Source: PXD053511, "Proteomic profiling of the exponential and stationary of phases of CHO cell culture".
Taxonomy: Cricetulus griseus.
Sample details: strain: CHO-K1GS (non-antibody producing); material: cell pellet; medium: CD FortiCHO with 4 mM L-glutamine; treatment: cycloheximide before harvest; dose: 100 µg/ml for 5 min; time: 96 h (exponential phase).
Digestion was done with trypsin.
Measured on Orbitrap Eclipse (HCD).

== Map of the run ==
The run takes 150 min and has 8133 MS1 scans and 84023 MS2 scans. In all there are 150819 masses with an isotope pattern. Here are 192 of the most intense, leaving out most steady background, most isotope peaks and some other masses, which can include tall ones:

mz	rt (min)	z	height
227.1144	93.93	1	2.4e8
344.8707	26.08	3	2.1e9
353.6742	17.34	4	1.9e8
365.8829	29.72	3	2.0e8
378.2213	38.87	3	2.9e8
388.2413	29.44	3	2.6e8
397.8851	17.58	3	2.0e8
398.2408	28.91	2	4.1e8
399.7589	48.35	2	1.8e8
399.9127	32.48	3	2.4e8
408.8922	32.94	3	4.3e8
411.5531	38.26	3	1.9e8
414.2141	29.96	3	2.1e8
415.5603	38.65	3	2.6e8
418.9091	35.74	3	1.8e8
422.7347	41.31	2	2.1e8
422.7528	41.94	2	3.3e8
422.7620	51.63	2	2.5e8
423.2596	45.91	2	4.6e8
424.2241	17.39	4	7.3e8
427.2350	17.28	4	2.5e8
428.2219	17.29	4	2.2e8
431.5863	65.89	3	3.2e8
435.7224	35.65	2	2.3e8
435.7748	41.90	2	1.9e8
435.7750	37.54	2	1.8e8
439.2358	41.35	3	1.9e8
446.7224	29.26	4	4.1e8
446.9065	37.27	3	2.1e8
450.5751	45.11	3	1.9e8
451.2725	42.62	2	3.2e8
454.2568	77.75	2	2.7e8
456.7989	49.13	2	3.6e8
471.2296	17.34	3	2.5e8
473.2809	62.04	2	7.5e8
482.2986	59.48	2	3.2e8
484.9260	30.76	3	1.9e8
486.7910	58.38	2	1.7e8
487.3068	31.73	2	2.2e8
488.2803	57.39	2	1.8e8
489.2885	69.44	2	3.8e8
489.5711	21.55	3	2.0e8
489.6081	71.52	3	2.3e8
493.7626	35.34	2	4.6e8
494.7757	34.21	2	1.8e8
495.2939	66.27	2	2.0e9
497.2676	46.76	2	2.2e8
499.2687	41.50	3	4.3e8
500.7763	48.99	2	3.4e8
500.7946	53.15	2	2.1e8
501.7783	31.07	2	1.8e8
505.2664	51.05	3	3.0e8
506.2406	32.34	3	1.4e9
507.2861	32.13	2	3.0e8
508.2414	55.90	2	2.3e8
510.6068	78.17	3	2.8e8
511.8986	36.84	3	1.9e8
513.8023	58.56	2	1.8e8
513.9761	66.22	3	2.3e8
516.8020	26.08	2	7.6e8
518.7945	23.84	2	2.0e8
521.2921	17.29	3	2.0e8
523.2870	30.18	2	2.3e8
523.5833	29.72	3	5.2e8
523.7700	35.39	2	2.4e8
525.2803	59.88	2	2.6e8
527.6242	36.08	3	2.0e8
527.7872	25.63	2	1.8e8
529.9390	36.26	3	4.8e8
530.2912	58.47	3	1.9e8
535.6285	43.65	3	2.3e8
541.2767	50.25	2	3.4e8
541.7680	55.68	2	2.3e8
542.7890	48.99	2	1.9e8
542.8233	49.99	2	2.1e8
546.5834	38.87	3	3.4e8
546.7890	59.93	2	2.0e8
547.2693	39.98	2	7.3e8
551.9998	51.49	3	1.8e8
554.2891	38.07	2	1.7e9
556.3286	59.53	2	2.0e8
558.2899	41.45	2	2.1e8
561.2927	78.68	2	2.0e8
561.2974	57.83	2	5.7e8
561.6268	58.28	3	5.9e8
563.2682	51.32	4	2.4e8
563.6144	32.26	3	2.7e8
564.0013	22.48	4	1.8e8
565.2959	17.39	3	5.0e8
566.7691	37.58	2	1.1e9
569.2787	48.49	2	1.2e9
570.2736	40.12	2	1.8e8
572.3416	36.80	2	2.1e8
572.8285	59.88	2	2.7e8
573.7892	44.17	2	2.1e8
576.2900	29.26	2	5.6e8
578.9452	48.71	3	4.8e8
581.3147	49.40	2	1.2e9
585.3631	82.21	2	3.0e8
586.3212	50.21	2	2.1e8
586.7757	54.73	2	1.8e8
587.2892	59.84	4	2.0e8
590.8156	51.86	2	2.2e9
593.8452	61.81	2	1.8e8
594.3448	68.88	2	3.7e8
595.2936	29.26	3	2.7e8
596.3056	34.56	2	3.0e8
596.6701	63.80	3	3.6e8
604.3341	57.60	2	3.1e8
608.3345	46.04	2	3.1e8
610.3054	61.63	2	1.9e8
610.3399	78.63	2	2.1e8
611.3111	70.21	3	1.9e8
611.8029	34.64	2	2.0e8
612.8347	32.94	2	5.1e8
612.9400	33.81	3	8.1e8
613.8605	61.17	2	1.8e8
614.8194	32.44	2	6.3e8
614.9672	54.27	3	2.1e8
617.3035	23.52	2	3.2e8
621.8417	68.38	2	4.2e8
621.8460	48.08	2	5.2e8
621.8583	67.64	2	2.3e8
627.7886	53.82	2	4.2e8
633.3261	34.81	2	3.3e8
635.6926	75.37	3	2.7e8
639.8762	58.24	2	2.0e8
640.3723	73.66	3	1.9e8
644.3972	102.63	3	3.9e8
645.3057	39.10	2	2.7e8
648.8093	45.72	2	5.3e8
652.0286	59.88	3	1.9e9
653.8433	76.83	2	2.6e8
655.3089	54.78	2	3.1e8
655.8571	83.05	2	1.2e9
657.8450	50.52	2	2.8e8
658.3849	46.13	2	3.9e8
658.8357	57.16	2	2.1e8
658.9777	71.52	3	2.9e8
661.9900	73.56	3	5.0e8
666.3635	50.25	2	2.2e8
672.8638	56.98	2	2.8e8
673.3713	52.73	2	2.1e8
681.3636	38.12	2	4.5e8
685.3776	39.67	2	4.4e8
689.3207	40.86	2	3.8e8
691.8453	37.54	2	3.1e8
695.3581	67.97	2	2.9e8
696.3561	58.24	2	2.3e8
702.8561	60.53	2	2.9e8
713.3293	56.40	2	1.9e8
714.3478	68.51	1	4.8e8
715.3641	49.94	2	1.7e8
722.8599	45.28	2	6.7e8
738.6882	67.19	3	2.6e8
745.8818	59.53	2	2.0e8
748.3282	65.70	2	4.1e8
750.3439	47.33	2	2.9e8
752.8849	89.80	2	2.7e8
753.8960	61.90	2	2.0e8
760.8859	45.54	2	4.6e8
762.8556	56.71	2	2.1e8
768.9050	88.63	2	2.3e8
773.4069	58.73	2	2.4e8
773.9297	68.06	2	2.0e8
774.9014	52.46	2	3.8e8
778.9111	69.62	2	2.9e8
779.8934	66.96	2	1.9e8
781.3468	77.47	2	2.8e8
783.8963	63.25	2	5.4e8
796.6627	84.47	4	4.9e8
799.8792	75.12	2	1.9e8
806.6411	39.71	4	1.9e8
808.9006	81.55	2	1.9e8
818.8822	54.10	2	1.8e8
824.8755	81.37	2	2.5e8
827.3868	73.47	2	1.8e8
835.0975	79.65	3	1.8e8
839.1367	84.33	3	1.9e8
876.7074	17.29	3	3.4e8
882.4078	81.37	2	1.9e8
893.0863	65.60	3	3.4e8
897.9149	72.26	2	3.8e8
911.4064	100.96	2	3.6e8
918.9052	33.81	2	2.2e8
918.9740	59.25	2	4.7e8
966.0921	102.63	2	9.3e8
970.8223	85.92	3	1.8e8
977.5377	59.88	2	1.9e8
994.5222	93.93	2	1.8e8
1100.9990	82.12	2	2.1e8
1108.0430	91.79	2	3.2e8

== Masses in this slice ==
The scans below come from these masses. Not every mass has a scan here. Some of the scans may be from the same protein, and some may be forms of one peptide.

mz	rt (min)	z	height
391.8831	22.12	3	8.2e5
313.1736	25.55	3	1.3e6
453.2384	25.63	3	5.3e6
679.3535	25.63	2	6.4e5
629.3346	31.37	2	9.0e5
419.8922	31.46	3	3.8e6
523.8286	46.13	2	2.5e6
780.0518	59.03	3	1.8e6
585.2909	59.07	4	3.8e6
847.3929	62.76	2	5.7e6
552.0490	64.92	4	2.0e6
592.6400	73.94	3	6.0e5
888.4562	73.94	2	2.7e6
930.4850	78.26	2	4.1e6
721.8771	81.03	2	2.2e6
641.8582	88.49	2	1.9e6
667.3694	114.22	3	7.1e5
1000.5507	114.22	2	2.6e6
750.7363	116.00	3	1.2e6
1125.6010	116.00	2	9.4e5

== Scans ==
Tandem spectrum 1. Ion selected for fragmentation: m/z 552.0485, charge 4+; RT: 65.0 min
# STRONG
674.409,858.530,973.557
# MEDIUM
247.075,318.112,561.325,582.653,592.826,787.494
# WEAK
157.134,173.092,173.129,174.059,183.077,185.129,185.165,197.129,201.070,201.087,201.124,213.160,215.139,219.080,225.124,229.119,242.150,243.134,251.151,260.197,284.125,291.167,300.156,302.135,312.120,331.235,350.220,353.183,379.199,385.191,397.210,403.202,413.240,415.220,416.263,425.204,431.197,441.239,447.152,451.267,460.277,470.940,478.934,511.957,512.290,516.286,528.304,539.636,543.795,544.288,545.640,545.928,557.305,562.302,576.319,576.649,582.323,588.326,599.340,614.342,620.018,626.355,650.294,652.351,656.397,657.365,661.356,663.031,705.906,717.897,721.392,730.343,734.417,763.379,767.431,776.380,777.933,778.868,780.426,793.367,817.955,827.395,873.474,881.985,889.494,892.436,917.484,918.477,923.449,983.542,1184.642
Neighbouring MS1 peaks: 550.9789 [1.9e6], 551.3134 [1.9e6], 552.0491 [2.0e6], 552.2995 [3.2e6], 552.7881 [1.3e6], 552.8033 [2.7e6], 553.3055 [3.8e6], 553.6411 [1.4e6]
Candidate sequences: {"EAELQTVLHPGLHTQFLGSK": "almost certain, 99%"}
Peak annotations: 592.826 -> y11++, 817.955 -> y15++, 545.640 -> y15+++, 1184.642 -> y11, 661.356 -> y12++, 717.897 -> y13++, 312.120 -> b3-H2O, 183.077 -> b2-H2O, 767.431 -> y14++, 173.092 -> a2, 780.426 -> y7, 873.474 -> y16-NH3++, 652.351 -> y12-H2O++, 201.087 -> b2, 441.239 -> y12+++, 588.326 -> y16+++, 478.934 -> y13+++, 512.290 -> y14+++ isotope, 291.167 -> y3, 881.985 -> y16++, 511.957 -> y14+++, 425.204 -> b4-H2O, 917.484 -> y8, 302.135 -> a3
Likely interfering peptide: MDAILTEAIK [z=2] - 247.075 -> b2, 260.197 -> y2, 318.112 -> b3, 331.235 -> y3, 431.197 -> b4, 460.277 -> y4, 561.325 -> y5, 674.409 -> y6, 787.494 -> y7, 858.530 -> y8, 973.557 -> y9

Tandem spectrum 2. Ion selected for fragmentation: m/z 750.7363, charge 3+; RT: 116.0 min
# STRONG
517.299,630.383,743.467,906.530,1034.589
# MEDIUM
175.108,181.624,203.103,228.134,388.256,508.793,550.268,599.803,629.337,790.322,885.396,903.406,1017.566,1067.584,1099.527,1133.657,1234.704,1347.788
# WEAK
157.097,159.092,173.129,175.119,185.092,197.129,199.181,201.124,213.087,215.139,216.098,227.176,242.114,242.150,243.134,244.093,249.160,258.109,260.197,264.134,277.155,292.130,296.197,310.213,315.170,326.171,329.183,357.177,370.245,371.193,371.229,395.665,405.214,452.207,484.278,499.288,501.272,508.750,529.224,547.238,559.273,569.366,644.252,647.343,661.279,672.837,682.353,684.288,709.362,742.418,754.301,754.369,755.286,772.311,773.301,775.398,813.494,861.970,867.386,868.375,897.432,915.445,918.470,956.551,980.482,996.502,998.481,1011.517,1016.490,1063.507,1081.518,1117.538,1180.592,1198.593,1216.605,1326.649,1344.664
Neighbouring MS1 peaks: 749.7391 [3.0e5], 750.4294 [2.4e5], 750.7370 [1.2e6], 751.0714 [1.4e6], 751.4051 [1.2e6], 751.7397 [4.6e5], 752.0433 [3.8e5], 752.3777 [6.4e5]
Candidate sequences: {"TTGSAENEILTVQYLLEQIK": "almost certain, 99%"}
Peak annotations: 906.530 -> y7, 1034.589 -> y8, 743.467 -> y6, 630.383 -> y5, 517.299 -> y4, 1234.704 -> y10, 1099.527 -> b11-H2O, 790.322 -> b8, 903.406 -> b9, 1017.566 -> y8-NH3, 1133.657 -> y9, 1347.788 -> y11, 203.103 -> b2, 508.793 -> y8-H2O++, 175.108 -> a2, 388.256 -> y3, 885.396 -> b9-H2O, 228.134 -> internal VQ, 1016.490 -> b10, 1117.538 -> b11, 772.311 -> b8-H2O, 201.124 -> internal TV, 371.193 -> internal LEQ, 173.129 -> internal TV-CO, 197.129 -> internal LT-H2O, 998.481 -> b10-H2O, 1344.664 -> b13, 499.288 -> y4-H2O, 260.197 -> y2, 1198.593 -> b12-H2O, 773.301 -> b8-NH3, 244.093 -> internal EN, 370.245 -> y3-H2O, 371.229 -> y3-NH3, 227.176 -> internal IL, 329.183 -> internal TVQ, 484.278 -> internal LLEQ, 216.098 -> internal GSA, 661.279 -> b7, 292.130 -> internal QY, 547.238 -> b6, 215.139 -> internal LT, 199.181 -> internal IL-CO, 264.134 -> internal QY-CO, 242.150 -> internal QI, 242.114 -> b3-H2O, 1216.605 -> b12, 258.109 -> internal EQ, 644.252 -> b7-NH3, 243.134 -> internal EI, 249.160 -> internal YL-CO, 529.224 -> b6-H2O, 277.155 -> internal YL, 357.177 -> internal NEI, 405.214 -> internal QYL, 185.092 -> b2-H2O, 1326.649 -> b13-H2O

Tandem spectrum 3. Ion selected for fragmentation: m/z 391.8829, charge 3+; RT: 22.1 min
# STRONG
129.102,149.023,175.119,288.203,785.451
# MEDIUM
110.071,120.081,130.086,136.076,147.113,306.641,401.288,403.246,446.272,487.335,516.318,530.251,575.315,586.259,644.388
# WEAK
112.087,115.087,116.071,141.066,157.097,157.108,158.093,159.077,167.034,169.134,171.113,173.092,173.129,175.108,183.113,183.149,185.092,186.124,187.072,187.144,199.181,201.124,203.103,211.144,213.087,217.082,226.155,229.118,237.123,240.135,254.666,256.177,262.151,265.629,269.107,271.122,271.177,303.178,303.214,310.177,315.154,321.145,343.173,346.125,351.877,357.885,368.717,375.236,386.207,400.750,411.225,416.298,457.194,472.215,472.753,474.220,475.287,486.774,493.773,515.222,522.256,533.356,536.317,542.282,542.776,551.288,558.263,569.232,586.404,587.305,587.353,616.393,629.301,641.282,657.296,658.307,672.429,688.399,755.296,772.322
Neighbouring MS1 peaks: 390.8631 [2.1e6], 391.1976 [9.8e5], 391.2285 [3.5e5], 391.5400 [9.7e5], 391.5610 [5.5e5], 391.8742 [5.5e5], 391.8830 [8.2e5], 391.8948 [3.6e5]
Candidate sequences: {"RVFLQHMSR": "almost certain, 99%"}
Peak annotations: 175.119 -> y1, 110.071 -> imm. H, 530.251 -> y4, 403.246 -> b3, 644.388 -> b5, 120.081 -> b2-NH3++, 265.629 -> y4++, 262.151 -> y2, 158.093 -> y1-NH3, 616.393 -> a5, 658.307 -> y5, 641.282 -> y5-NH3, 256.177 -> b2, 112.087 -> imm. R-NH3, 321.145 -> y5-NH3++, 157.108 -> y1-H2O
Likely interfering peptide: ADRENADIIR [z=3] - 187.072 -> b2, 288.203 -> y2, 343.173 -> b3, 401.288 -> y3, 472.215 -> b4, 516.318 -> y4, 586.259 -> b5, 587.353 -> y5, 657.296 -> b6, 772.322 -> b7

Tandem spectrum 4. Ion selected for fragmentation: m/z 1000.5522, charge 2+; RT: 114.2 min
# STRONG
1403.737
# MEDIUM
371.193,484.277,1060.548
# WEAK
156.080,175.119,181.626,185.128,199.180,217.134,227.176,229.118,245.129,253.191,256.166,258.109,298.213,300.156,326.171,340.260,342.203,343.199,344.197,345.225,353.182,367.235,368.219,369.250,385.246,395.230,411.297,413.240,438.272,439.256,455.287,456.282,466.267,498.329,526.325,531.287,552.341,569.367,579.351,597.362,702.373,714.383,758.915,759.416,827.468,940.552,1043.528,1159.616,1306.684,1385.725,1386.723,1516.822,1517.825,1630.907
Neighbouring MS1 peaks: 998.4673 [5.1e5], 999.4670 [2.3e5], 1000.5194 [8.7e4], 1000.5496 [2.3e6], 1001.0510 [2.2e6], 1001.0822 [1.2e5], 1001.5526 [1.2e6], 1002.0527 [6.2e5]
Candidate sequences: {"LAADLLPFVPSMTLGEVAR": "almost certain, 99%"}
Peak annotations: 1403.737 -> y13, 1060.548 -> y10, 484.277 -> b5, 371.193 -> b4, 456.282 -> a5, 597.362 -> b6, 413.240 -> internal ADLL, 439.256 -> internal DLLP, 1517.825 -> y14 isotope, 1516.822 -> y14, 569.367 -> a6, 245.129 -> internal PF, 227.176 -> internal LL, 466.267 -> b5-H2O, 342.203 -> internal DLL, 1159.616 -> y11, 300.156 -> internal ADL, 344.197 -> internal PFV, 258.109 -> internal AAD, 343.199 -> a4, 185.128 -> b2, 1306.684 -> y12, 175.119 -> y1, 702.373 -> y13++, 229.118 -> internal DL, 1386.723 -> y13-NH3, 759.416 -> y14++ isotope, 256.166 -> b3, 199.180 -> internal LL-CO, 217.134 -> internal PF-CO, 531.287 -> y5, 940.552 -> b9, 758.915 -> y14++, 579.351 -> b6-H2O, 353.182 -> b4-H2O, 345.225 -> y3, 1043.528 -> y10-NH3, 1385.725 -> y13-H2O

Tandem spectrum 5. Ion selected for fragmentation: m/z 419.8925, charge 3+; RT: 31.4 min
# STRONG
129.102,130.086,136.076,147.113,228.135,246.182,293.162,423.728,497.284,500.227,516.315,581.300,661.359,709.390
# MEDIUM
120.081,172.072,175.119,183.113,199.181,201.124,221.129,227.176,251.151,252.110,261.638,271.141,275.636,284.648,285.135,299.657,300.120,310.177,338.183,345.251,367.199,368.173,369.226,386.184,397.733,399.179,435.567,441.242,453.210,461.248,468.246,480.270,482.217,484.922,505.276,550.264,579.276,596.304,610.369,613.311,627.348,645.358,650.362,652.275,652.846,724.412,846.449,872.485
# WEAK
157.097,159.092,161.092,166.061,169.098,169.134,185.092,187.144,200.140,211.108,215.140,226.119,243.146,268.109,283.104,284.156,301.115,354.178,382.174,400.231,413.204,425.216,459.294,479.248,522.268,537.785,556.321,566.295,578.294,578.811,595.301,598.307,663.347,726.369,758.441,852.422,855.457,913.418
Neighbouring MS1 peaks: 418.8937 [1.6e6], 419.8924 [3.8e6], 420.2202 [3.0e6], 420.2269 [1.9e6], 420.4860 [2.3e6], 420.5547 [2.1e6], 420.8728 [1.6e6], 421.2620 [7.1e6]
Candidate sequences: {"TFHNLEGNVVK": "almost certain, 99%"}
Peak annotations: 516.315 -> y5, 129.102 -> y1-H2O, 147.113 -> y1, 130.086 -> y1-NH3, 500.227 -> b4, 246.182 -> y2, 271.141 -> internal GNV, 645.358 -> y6, 386.184 -> b3, 613.311 -> b5, 120.081 -> imm. F, 872.485 -> y8, 221.129 -> a2, 627.348 -> y6-H2O, 505.276 -> y9++, 482.217 -> b4-H2O, 399.179 -> internal FHN, 345.251 -> y3, 368.173 -> b3-H2O, 595.301 -> b5-H2O, 578.811 -> y10++, 758.441 -> y7, 855.457 -> y8-NH3, 283.104 -> internal EGN-H2O, 913.418 -> b8, 459.294 -> y4, 301.115 -> internal EGN
Likely interfering peptide: INIPPQR [z=2] - 175.119 -> y1, 228.135 -> b2, 400.231 -> y3, 497.284 -> y4, 610.369 -> y5, 724.412 -> y6

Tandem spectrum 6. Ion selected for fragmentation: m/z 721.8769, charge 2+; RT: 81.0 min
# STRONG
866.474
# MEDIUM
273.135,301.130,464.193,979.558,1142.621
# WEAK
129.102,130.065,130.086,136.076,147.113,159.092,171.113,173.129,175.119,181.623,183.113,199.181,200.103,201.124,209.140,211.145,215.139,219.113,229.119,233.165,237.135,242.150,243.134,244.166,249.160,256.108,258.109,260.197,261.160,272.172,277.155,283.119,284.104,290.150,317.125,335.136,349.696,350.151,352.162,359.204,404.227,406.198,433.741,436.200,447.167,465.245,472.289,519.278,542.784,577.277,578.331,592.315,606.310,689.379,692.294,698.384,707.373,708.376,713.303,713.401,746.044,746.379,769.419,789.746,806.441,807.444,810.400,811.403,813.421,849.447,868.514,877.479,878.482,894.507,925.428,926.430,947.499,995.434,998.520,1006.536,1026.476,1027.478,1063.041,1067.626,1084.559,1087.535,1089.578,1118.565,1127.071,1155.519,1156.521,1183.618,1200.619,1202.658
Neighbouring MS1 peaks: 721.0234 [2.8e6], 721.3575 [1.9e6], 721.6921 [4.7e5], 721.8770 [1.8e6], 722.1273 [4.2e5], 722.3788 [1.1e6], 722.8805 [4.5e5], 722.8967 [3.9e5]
Candidate sequences: {"NWYLPAPEISPR": "almost certain, 99%"}
Peak annotations: 866.474 -> y8, 464.193 -> b3, 301.130 -> b2, 1142.621 -> y10, 979.558 -> y9, 273.135 -> a2, 136.076 -> imm. Y, 201.124 -> internal IS, 698.384 -> y6, 284.104 -> b2-NH3, 175.119 -> y1, 577.277 -> b4, 159.092 -> imm. W, 173.129 -> internal IS-CO, 272.172 -> y2, 769.419 -> y7, 433.741 -> y8++, 849.447 -> y8-NH3, 249.160 -> internal YL-CO, 472.289 -> y4, 215.139 -> internal EI-CO, 283.119 -> b2-H2O, 243.134 -> internal EI, 277.155 -> internal YL, 447.167 -> b3-NH3, 211.145 -> internal LP, 359.204 -> y3, 349.696 -> y6++, 436.200 -> a3, 183.113 -> internal IS-H2O, 350.151 -> internal WY
Likely interfering peptide: HVDLLEVAQETDGFSGSDLK [z=3] - 147.113 -> y1, 237.135 -> b2, 260.197 -> y2, 352.162 -> b3, 465.245 -> b4, 519.278 -> y5, 578.331 -> b5, 606.310 -> y6, 707.373 -> b6, 806.441 -> b7, 810.400 -> y8, 877.479 -> b8, 925.428 -> y9, 1026.476 -> y10, 1155.519 -> y11

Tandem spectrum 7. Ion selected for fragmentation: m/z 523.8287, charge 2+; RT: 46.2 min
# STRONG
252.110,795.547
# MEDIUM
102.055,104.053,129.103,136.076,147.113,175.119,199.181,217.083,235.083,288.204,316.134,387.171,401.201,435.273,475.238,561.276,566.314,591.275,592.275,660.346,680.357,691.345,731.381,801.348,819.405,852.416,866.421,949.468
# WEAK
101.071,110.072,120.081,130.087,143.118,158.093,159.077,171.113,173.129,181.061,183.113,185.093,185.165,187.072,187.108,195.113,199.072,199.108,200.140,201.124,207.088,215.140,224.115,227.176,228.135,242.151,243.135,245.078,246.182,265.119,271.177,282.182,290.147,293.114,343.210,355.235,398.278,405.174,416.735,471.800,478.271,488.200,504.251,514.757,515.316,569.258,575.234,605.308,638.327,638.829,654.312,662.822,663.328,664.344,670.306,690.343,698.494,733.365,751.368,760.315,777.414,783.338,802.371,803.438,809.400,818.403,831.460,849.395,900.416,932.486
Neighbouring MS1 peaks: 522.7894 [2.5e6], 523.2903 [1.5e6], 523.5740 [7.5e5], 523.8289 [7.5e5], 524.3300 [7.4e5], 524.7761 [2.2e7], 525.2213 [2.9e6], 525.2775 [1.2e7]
Candidate sequences: {"NHPALILIR": "highly likely, 95%"}
Peak annotations: 795.547 -> y7, 252.110 -> b2, 175.119 -> y1, 235.083 -> b2-NH3, 288.204 -> y2, 515.316 -> prec-NH3++, 282.182 -> internal PAL, 110.072 -> imm. H, 398.278 -> y7++, 224.115 -> a2, 698.494 -> y6, 158.093 -> y1-NH3, 271.177 -> y2-NH3
Likely interfering peptide: DEKDSQGENMFLR [z=3] - 245.078 -> b2, 435.273 -> y3, 488.200 -> b4, 566.314 -> y4, 575.234 -> b5, 680.357 -> y5, 760.315 -> b7, 809.400 -> y6, 866.421 -> y7

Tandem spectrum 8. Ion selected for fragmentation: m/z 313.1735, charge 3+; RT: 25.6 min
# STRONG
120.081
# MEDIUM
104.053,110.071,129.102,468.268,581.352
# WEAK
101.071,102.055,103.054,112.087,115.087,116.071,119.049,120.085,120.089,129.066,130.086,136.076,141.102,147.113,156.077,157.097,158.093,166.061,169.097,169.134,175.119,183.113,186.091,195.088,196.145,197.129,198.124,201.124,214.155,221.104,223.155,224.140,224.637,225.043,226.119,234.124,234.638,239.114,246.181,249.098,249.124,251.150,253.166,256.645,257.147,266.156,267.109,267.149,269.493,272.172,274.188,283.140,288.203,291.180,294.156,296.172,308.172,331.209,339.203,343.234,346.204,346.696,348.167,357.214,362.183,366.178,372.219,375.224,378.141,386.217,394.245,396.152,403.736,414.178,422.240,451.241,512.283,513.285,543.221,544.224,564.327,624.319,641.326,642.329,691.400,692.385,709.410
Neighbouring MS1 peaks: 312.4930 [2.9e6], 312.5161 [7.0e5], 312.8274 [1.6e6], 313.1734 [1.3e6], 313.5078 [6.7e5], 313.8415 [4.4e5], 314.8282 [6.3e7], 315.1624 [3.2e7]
Candidate sequences: {"MPQLHGVR": "almost certain, 99%"}
Peak annotations: 110.071 -> imm. H, 581.352 -> y5, 104.053 -> imm. M, 468.268 -> y4, 331.209 -> y3, 175.119 -> y1, 709.410 -> y6, 234.638 -> y4++, 346.696 -> y6-NH3++, 403.736 -> y7++, 158.093 -> y1-NH3, 692.385 -> y6-NH3, 112.087 -> imm. R-NH3, 451.241 -> y4-NH3, 339.203 -> internal PQL, 269.493 -> y7+++, 101.071 -> imm. Q, 291.180 -> y5++, 294.156 -> internal HGV, 274.188 -> y2, 308.172 -> internal LHG, 564.327 -> y5-NH3

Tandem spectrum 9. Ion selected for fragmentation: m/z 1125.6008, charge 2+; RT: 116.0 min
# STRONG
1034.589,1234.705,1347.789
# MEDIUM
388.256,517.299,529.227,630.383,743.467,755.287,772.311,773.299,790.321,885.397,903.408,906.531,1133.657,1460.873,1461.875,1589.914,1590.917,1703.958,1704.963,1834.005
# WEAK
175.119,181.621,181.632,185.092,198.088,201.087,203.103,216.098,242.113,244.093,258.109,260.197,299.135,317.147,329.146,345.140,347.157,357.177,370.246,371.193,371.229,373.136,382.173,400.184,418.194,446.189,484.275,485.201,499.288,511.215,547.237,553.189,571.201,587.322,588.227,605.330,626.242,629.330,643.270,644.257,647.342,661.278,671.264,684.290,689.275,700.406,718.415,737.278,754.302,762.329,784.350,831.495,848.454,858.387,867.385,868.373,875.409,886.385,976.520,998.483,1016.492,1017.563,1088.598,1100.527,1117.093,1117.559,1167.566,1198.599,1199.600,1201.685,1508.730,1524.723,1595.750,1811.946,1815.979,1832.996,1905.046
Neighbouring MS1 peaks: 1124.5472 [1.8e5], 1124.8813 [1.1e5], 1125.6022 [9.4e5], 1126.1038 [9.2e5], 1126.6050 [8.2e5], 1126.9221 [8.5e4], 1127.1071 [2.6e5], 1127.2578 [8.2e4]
Same neutral mass as scan 2, at another charge and at about the same time. Recurring here: scan 2's y4, y5, y6, y7, y8, y9, y10 and y11.
Candidate sequences: {"TTGSAENEILTVQYLLEQIK": "almost certain, 99%"}
Peak annotations: 1347.789 -> y11, 1234.705 -> y10, 1034.589 -> y8, 1461.875 -> y12 isotope, 1460.873 -> y12, 1133.657 -> y9, 630.383 -> y5, 517.299 -> y4, 790.321 -> b8, 1704.963 -> y14 isotope, 906.531 -> y7, 1703.958 -> y14, 1590.917 -> y13 isotope, 773.299 -> b8-NH3, 743.467 -> y6, 903.408 -> b9, 1589.914 -> y13, 1834.005 -> y15 isotope, 388.256 -> y3, 772.311 -> b8-H2O, 529.227 -> b6-H2O, 885.397 -> b9-H2O, 400.184 -> b5-H2O, 1017.563 -> y8-NH3, 886.385 -> b9-NH3, 244.093 -> internal EN, 998.483 -> b10-H2O, 644.257 -> b7-NH3, 357.177 -> internal NEI, 547.237 -> b6, 1832.996 -> y15, 203.103 -> b2, 418.194 -> b5, 499.288 -> y4-H2O, 260.197 -> y2, 329.146 -> b4-H2O, 661.278 -> b7, 345.140 -> internal GSAE, 643.270 -> b7-H2O, 1016.492 -> b10, 371.229 -> y3-NH3, 370.246 -> y3-H2O, 371.193 -> internal LEQ, 1199.600 -> b12-H2O isotope, 1198.599 -> b12-H2O, 201.087 -> internal AE, 198.088 -> internal GSA-H2O, 185.092 -> b2-H2O, 317.147 -> internal TGSA, 258.109 -> internal EQ, 242.113 -> b3-H2O, 216.098 -> internal GSA, 1117.093 -> prec-NH3++, 347.157 -> b4, 373.136 -> internal ENE, 1815.979 -> y15-NH3, 762.329 -> a8, 484.275 -> internal LLEQ, 875.409 -> a9

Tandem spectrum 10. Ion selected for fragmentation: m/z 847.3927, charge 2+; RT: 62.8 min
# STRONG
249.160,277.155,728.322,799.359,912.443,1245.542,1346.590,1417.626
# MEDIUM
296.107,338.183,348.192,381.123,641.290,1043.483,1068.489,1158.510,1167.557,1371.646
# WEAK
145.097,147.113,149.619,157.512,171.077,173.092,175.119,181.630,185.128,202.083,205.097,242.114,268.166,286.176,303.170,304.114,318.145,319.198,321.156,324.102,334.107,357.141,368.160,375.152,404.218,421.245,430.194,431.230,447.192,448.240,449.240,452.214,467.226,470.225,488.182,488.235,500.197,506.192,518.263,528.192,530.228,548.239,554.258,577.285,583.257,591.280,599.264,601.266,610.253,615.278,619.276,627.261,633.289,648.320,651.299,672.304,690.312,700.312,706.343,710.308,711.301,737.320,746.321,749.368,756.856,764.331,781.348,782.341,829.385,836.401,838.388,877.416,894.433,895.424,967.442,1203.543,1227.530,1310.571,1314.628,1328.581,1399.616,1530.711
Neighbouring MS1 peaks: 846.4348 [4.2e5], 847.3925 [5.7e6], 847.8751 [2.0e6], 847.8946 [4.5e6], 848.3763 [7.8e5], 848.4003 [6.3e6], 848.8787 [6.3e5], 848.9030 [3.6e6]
Candidate sequences: {"YLATSDMLASSSEYR": "almost certain, 99%"}
Peak annotations: 799.359 -> y7, 1417.626 -> y13, 249.160 -> a2, 277.155 -> b2, 1346.590 -> y12, 1245.542 -> y11, 728.322 -> y6, 912.443 -> y8, 1043.483 -> y9, 1158.510 -> y10, 348.192 -> b3, 641.290 -> y5, 338.183 -> y2, 1399.616 -> y13-H2O, 175.119 -> y1, 554.258 -> y4, 449.240 -> b4, 173.092 -> internal AT, 838.388 -> prec-H2O++, 782.341 -> b7, 431.230 -> b4-H2O, 651.299 -> b6, 764.331 -> b7-H2O, 375.152 -> internal ATSD, 700.312 -> y13-H2O++, 467.226 -> y3, 1328.581 -> y12-H2O, 304.114 -> internal TSD, 633.289 -> b6-H2O, 895.424 -> b8, 1530.711 -> y14, 1227.530 -> y11-H2O, 518.263 -> b5-H2O, 756.856 -> y14-H2O++, 286.176 -> internal LAT, 710.308 -> y6-H2O, 781.348 -> y7-H2O, 268.166 -> internal LAT-H2O, 877.416 -> b8-H2O, 894.433 -> y8-H2O, 145.097 -> internal AT-CO, 334.107 -> internal SDM, 711.301 -> y6-NH3, 185.128 -> internal LA, 321.156 -> y2-NH3, 421.245 -> a4, 447.192 -> internal SDML
Likely interfering peptide: C[Carbamidomethyl]YGFVTMSTAEEATK [z=2] - 147.113 -> y1, 319.198 -> y3, 324.102 -> b2, 381.123 -> b3, 448.240 -> y4, 528.192 -> b4, 577.285 -> y5, 627.261 -> b5, 648.320 -> y6, 749.368 -> y7, 836.401 -> y8, 967.442 -> y9, 1068.489 -> y10, 1167.557 -> y11, 1314.628 -> y12, 1371.646 -> y13

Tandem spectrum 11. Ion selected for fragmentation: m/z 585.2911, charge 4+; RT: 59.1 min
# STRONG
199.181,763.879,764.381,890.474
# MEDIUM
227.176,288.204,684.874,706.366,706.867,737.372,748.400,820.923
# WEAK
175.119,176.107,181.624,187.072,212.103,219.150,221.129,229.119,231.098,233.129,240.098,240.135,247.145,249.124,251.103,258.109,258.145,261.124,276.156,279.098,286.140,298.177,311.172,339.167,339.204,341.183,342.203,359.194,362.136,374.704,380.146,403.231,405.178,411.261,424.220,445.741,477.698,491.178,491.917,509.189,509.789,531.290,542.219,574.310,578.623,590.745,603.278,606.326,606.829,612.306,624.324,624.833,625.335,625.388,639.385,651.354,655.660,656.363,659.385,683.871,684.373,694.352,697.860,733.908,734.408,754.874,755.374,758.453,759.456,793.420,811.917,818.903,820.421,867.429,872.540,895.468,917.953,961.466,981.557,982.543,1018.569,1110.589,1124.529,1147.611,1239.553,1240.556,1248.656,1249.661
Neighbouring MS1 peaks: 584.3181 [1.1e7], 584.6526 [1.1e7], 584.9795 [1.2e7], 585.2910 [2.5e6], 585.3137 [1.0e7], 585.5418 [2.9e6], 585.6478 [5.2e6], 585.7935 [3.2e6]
Candidate sequences: {"EQVFTPYPEHQEVDHLIEK": "highly likely, 90%"}
Peak annotations: 737.372 -> y12++, 240.098 -> b2-H2O, 867.429 -> y14++, 694.352 -> y17+++, 578.623 -> y14+++, 258.109 -> b2, 339.167 -> b3-H2O, 818.903 -> y13++, 258.145 -> y2-H2O, 624.324 -> y10++, 612.306 -> y15+++, 491.917 -> y12+++, 1110.589 -> y9, 917.953 -> y15++, 639.385 -> y5, 276.156 -> y2
Likely interfering peptide: LLDYTEKPVYQDLR [z=3] - 175.119 -> y1, 227.176 -> b2, 288.204 -> y2, 342.203 -> b3, 403.231 -> y3, 531.290 -> y4, 793.420 -> y6, 890.474 -> y7, 1018.569 -> y8, 1147.611 -> y9, 1248.656 -> y10

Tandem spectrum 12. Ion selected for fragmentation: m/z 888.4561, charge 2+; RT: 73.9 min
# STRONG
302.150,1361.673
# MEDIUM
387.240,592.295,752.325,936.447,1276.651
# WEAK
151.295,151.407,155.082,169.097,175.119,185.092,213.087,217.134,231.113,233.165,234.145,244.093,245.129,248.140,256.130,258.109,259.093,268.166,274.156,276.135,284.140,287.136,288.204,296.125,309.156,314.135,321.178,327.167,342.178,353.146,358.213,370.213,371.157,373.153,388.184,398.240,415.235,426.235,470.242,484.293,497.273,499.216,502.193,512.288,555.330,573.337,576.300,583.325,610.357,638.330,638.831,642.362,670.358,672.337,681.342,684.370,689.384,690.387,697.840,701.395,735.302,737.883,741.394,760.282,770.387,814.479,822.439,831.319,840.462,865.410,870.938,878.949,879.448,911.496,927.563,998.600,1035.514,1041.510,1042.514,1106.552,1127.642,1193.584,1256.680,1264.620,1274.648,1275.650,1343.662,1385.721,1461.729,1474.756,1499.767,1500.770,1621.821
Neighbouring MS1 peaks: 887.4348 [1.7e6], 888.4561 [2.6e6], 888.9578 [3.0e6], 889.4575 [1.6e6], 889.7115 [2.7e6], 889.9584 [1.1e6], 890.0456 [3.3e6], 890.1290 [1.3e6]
Candidate sequences: {"GPFLPASAVALC[Carbamidomethyl]PSSSSK": "almost certain, 99%"}
Peak annotations: 1361.673 -> y14, 302.150 -> b3, 387.240 -> a4, 592.295 -> y6, 936.447 -> y9, 752.325 -> y7, 1035.514 -> y10, 155.082 -> b2, 415.235 -> b4, 1193.584 -> y12, 681.342 -> y14++, 865.410 -> y8, 274.156 -> a3, 1106.552 -> y11, 1264.620 -> y13, 879.448 -> prec-H2O++, 426.235 -> internal PASAV, 1343.662 -> y14-H2O, 217.134 -> internal PF-CO, 737.883 -> y15++, 327.167 -> internal PASA, 234.145 -> y2, 284.140 -> b3-H2O, 497.273 -> internal PASAVA, 1474.756 -> y15, 256.130 -> internal PAS, 583.325 -> b6, 185.092 -> internal PS, 741.394 -> b8, 245.129 -> internal PF, 670.358 -> b7, 642.362 -> a7, 484.293 -> a5, 169.097 -> internal PA, 840.462 -> b9, 911.496 -> b10, 672.337 -> y14-H2O++, 555.330 -> a6, 321.178 -> y3, 512.288 -> b5, 735.302 -> y7-NH3, 358.213 -> internal PFL, 1621.821 -> y16

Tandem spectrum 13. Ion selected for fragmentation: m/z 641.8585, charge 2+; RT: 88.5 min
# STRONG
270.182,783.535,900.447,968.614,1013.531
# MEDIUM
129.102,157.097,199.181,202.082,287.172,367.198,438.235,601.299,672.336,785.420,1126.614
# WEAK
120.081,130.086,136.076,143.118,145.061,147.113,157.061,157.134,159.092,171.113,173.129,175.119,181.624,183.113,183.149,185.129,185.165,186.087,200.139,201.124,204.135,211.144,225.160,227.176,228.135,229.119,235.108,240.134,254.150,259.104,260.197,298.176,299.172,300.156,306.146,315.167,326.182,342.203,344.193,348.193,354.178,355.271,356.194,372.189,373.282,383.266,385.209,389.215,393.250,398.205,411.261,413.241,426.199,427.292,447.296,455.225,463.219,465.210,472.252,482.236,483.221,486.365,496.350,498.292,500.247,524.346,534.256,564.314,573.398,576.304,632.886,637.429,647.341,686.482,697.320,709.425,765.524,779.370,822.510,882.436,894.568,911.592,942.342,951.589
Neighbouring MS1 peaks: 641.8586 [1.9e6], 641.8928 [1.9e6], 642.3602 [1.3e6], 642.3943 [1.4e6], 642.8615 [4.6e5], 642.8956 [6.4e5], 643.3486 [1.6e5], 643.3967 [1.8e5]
Candidate sequences: {"GVLLDLAYAYGK": "almost certain, 99%"}
Peak annotations: 900.447 -> y8, 270.182 -> b3, 1013.531 -> y9, 129.102 -> a2, 672.336 -> y6, 785.420 -> y7, 367.198 -> y3, 601.299 -> y5, 157.097 -> b2, 199.181 -> internal LL-CO, 1126.614 -> y10, 438.235 -> y4, 204.135 -> y2, 342.203 -> internal LLD, 136.076 -> imm. Y, 227.176 -> internal LL, 147.113 -> y1, 201.124 -> internal LD-CO, 229.119 -> internal LD, 383.266 -> b4, 463.219 -> internal DLAY, 300.156 -> internal DLA, 498.292 -> b5, 130.086 -> y1-NH3, 355.271 -> a4, 235.108 -> internal AY, 157.134 -> internal LA-CO, 306.146 -> internal AYA, 413.241 -> internal LDLA, 882.436 -> y8-H2O, 185.129 -> internal LA, 348.193 -> internal LAY

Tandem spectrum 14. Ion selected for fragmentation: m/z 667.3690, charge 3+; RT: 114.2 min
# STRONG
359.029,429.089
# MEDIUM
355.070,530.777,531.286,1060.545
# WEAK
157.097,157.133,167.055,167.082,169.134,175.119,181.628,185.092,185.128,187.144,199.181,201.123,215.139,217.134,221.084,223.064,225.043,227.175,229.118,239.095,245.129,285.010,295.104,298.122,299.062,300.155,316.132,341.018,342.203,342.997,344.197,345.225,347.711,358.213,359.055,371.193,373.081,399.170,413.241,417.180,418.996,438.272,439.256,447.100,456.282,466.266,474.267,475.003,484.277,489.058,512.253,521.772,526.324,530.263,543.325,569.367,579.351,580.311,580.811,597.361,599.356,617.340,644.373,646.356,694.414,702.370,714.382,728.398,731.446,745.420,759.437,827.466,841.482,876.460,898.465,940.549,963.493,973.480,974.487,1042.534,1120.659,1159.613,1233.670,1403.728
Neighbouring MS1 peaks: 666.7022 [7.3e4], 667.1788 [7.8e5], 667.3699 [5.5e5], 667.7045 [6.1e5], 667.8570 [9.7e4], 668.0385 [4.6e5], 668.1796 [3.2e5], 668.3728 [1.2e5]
Same neutral mass as scan 4, in a different charge state and at about the same time. Shared peaks include that scan's b9, y1, y3, y5, y10, y11, y13 and y13++.
Candidate sequences: {"LAADLLPFVPSMTLGEVAR": "almost certain, 99%"}
Peak annotations: 1060.545 -> y10, 531.286 -> y5, 530.777 -> y10++, 745.420 -> y7, 963.493 -> y9, 597.361 -> b6, 484.277 -> b5, 175.119 -> y1, 644.373 -> y6, 841.482 -> b8, 876.460 -> y8, 344.197 -> internal PFV, 1042.534 -> y10-H2O, 371.193 -> b4, 940.549 -> b9, 185.128 -> b2, 345.225 -> y3, 474.267 -> y4, 456.282 -> a5, 413.241 -> internal ADLL, 439.256 -> internal DLLP, 569.367 -> a6, 157.133 -> a2, 728.398 -> y7-NH3, 521.772 -> y10-H2O++, 298.122 -> internal PSM-H2O, 1159.613 -> y11, 300.155 -> internal ADL, 694.414 -> b7, 417.180 -> internal PSMT, 702.370 -> y13++, 358.213 -> internal LPF, 342.203 -> internal DLL, 530.263 -> internal PSMTL, 466.266 -> b5-H2O, 1403.728 -> y13, 316.132 -> internal PSM, 579.351 -> b6-H2O, 580.811 -> y11++ isotope, 580.311 -> y11++

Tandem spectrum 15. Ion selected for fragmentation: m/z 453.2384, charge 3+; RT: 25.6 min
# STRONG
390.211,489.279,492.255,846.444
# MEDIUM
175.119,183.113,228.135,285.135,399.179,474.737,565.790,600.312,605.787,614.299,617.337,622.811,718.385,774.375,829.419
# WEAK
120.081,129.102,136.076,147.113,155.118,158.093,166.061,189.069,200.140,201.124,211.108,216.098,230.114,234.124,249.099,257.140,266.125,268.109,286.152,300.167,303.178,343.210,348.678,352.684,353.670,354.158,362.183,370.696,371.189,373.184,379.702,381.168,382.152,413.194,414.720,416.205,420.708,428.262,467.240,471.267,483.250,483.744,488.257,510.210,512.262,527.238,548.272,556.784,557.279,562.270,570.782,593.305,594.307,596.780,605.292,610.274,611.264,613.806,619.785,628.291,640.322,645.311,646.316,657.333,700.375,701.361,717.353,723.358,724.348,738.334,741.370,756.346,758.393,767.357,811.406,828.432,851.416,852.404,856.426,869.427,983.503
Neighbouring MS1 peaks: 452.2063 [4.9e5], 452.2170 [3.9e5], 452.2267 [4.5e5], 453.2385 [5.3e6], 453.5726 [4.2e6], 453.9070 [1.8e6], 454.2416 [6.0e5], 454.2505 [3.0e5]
Candidate sequences: {"LNFHQTQVSQR": "almost certain, 99%"}
Peak annotations: 390.211 -> y3, 489.279 -> y4, 846.444 -> y7, 492.255 -> y8++, 718.385 -> y6, 622.811 -> y10++, 285.135 -> internal FH, 614.299 -> y10-NH3++, 175.119 -> y1, 617.337 -> y5, 565.790 -> y9++, 829.419 -> y7-NH3, 228.135 -> b2, 600.312 -> y5-NH3, 399.179 -> internal NFH, 483.744 -> y8-NH3++, 983.503 -> y8, 266.125 -> internal HQ, 211.108 -> b2-NH3, 557.279 -> y9-NH3++, 120.081 -> imm. F, 741.370 -> b6, 828.432 -> y7-H2O, 303.178 -> y2, 483.250 -> y8-H2O++, 413.194 -> internal FHQ, 527.238 -> internal NFHQ, 869.427 -> b7, 723.358 -> b6-H2O, 640.322 -> b5, 200.140 -> a2, 257.140 -> internal FH-CO, 613.806 -> y10-H2O++, 373.184 -> y3-NH3, 286.152 -> y2-NH3, 371.189 -> b6++, 512.262 -> b4, 216.098 -> internal SQ, 701.361 -> y6-NH3, 362.183 -> b6-H2O++, 300.167 -> y5-H2O++, 414.720 -> y7-H2O++, 852.404 -> b7-NH3, 556.784 -> y9-H2O++, 724.348 -> b6-NH3, 851.416 -> b7-H2O, 700.375 -> y6-H2O, 230.114 -> internal QT, 158.093 -> y1-NH3, 471.267 -> y4-H2O

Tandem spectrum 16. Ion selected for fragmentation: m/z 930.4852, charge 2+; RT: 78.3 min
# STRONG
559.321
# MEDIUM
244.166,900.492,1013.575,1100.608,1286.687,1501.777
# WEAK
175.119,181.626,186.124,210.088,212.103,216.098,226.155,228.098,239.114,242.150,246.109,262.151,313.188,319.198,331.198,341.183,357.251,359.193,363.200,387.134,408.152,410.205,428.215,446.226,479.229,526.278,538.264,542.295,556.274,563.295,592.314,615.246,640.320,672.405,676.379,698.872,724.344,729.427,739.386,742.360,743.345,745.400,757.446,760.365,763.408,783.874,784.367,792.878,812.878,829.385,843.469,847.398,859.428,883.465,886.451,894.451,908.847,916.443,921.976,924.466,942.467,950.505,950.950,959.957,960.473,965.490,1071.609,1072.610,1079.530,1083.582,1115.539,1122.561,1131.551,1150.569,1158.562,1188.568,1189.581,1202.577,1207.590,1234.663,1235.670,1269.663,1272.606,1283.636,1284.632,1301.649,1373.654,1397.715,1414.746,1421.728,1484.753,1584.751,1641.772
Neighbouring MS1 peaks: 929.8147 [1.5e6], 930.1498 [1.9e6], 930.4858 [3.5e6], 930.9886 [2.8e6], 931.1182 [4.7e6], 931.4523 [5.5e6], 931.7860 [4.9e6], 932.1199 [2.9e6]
Candidate sequences: {"GSTLSQWSLGNGIPVTSR": "almost certain, 99%"}
Peak annotations: 559.321 -> y5, 1100.608 -> y11, 900.492 -> y9, 1286.687 -> y12, 1013.575 -> y10, 1501.777 -> y14, 729.427 -> y7, 363.200 -> y3, 843.469 -> y8, 228.098 -> b3-H2O, 1414.746 -> y13, 262.151 -> y2, 175.119 -> y1, 760.365 -> b7, 341.183 -> b4-H2O, 742.360 -> b7-H2O, 246.109 -> b3, 542.295 -> y5-NH3, 672.405 -> y6, 428.215 -> b5-H2O, 942.467 -> b9-H2O, 216.098 -> internal SQ, 556.274 -> b6-H2O, 1083.582 -> y11-NH3, 1484.753 -> y14-NH3, 1131.551 -> b11, 960.473 -> b9, 359.193 -> b4, 1269.663 -> y12-NH3, 1284.632 -> b13-NH3, 1189.581 -> b12 isotope, 829.385 -> b8-H2O, 1188.568 -> b12, 883.465 -> y9-NH3, 847.398 -> b8, 1397.715 -> y13-NH3, 331.198 -> a4, 921.976 -> prec-NH3++, 446.226 -> b5, 1301.649 -> b13, 698.872 -> y13-H2O++, 1283.636 -> b13-H2O
Likely interfering peptide: HTGPGILSMANAGPNTNGSQFFIC[Carbamidomethyl]TAK [z=3] - 239.114 -> b2, 319.198 -> y3, 479.229 -> y4, 563.295 -> b6, 592.314 -> y5, 676.379 -> b7, 739.386 -> y6, 763.408 -> b8, 886.451 -> y7, 894.451 -> b9, 965.490 -> b10, 1079.530 -> b11, 1150.569 -> b12, 1158.562 -> y10, 1207.590 -> b13, 1272.606 -> y11, 1373.654 -> y12, 1584.751 -> y14, 1641.772 -> y15

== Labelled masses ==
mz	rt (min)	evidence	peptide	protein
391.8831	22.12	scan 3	RVFLQHMSR	Ermp1
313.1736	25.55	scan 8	MPQLHGVR	Ormdl1
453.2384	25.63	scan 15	LNFHQTQVSQR	Tbrg4
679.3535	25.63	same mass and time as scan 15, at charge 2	LNFHQTQVSQR	Tbrg4
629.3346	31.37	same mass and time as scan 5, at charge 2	TFHNLEGNVVK	Ermp1
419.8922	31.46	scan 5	TFHNLEGNVVK	Ermp1
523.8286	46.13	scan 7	NHPALILIR	Tbrg4
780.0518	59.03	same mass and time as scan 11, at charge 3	EQVFTPYPEHQEVDHLIEK	Tbrg4
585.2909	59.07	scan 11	EQVFTPYPEHQEVDHLIEK	Tbrg4
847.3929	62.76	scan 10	YLATSDMLASSSEYR	Ermp1
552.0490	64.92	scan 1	EAELQTVLHPGLHTQFLGSK	Tbrg4
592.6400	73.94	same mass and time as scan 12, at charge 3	GPFLPASAVALC[Carbamidomethyl]PSSSSK	Tbrg4
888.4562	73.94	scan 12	GPFLPASAVALC[Carbamidomethyl]PSSSSK	Tbrg4
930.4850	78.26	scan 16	GSTLSQWSLGNGIPVTSR	Ermp1
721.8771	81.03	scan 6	NWYLPAPEISPR	Ermp1
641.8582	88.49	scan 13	GVLLDLAYAYGK	Tbrg4
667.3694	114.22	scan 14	LAADLLPFVPSMTLGEVAR	Tbrg4
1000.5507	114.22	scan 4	LAADLLPFVPSMTLGEVAR	Tbrg4
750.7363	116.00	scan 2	TTGSAENEILTVQYLLEQIK	Ermp1
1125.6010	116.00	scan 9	TTGSAENEILTVQYLLEQIK	Ermp1

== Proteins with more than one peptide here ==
- Scans 1, 4, 7, 11, 12, 13, 14 and 15: 7 peptides of FAST kinase domain-containing protein 4 (Tbrg4, G3HMC7). These scans cover residues 58-76, 96-104, 291-332, 422-441 and 468-485 of its 629 residues.
- Scans 2, 3, 5, 6, 9, 10 and 16: 6 peptides of Endoplasmic reticulum metallopeptidase 1 (Ermp1, A0A9J7FKD5). These scans cover residues 121-140, 376-390, 680-699, 754-765 and 804-821 of its 899 residues.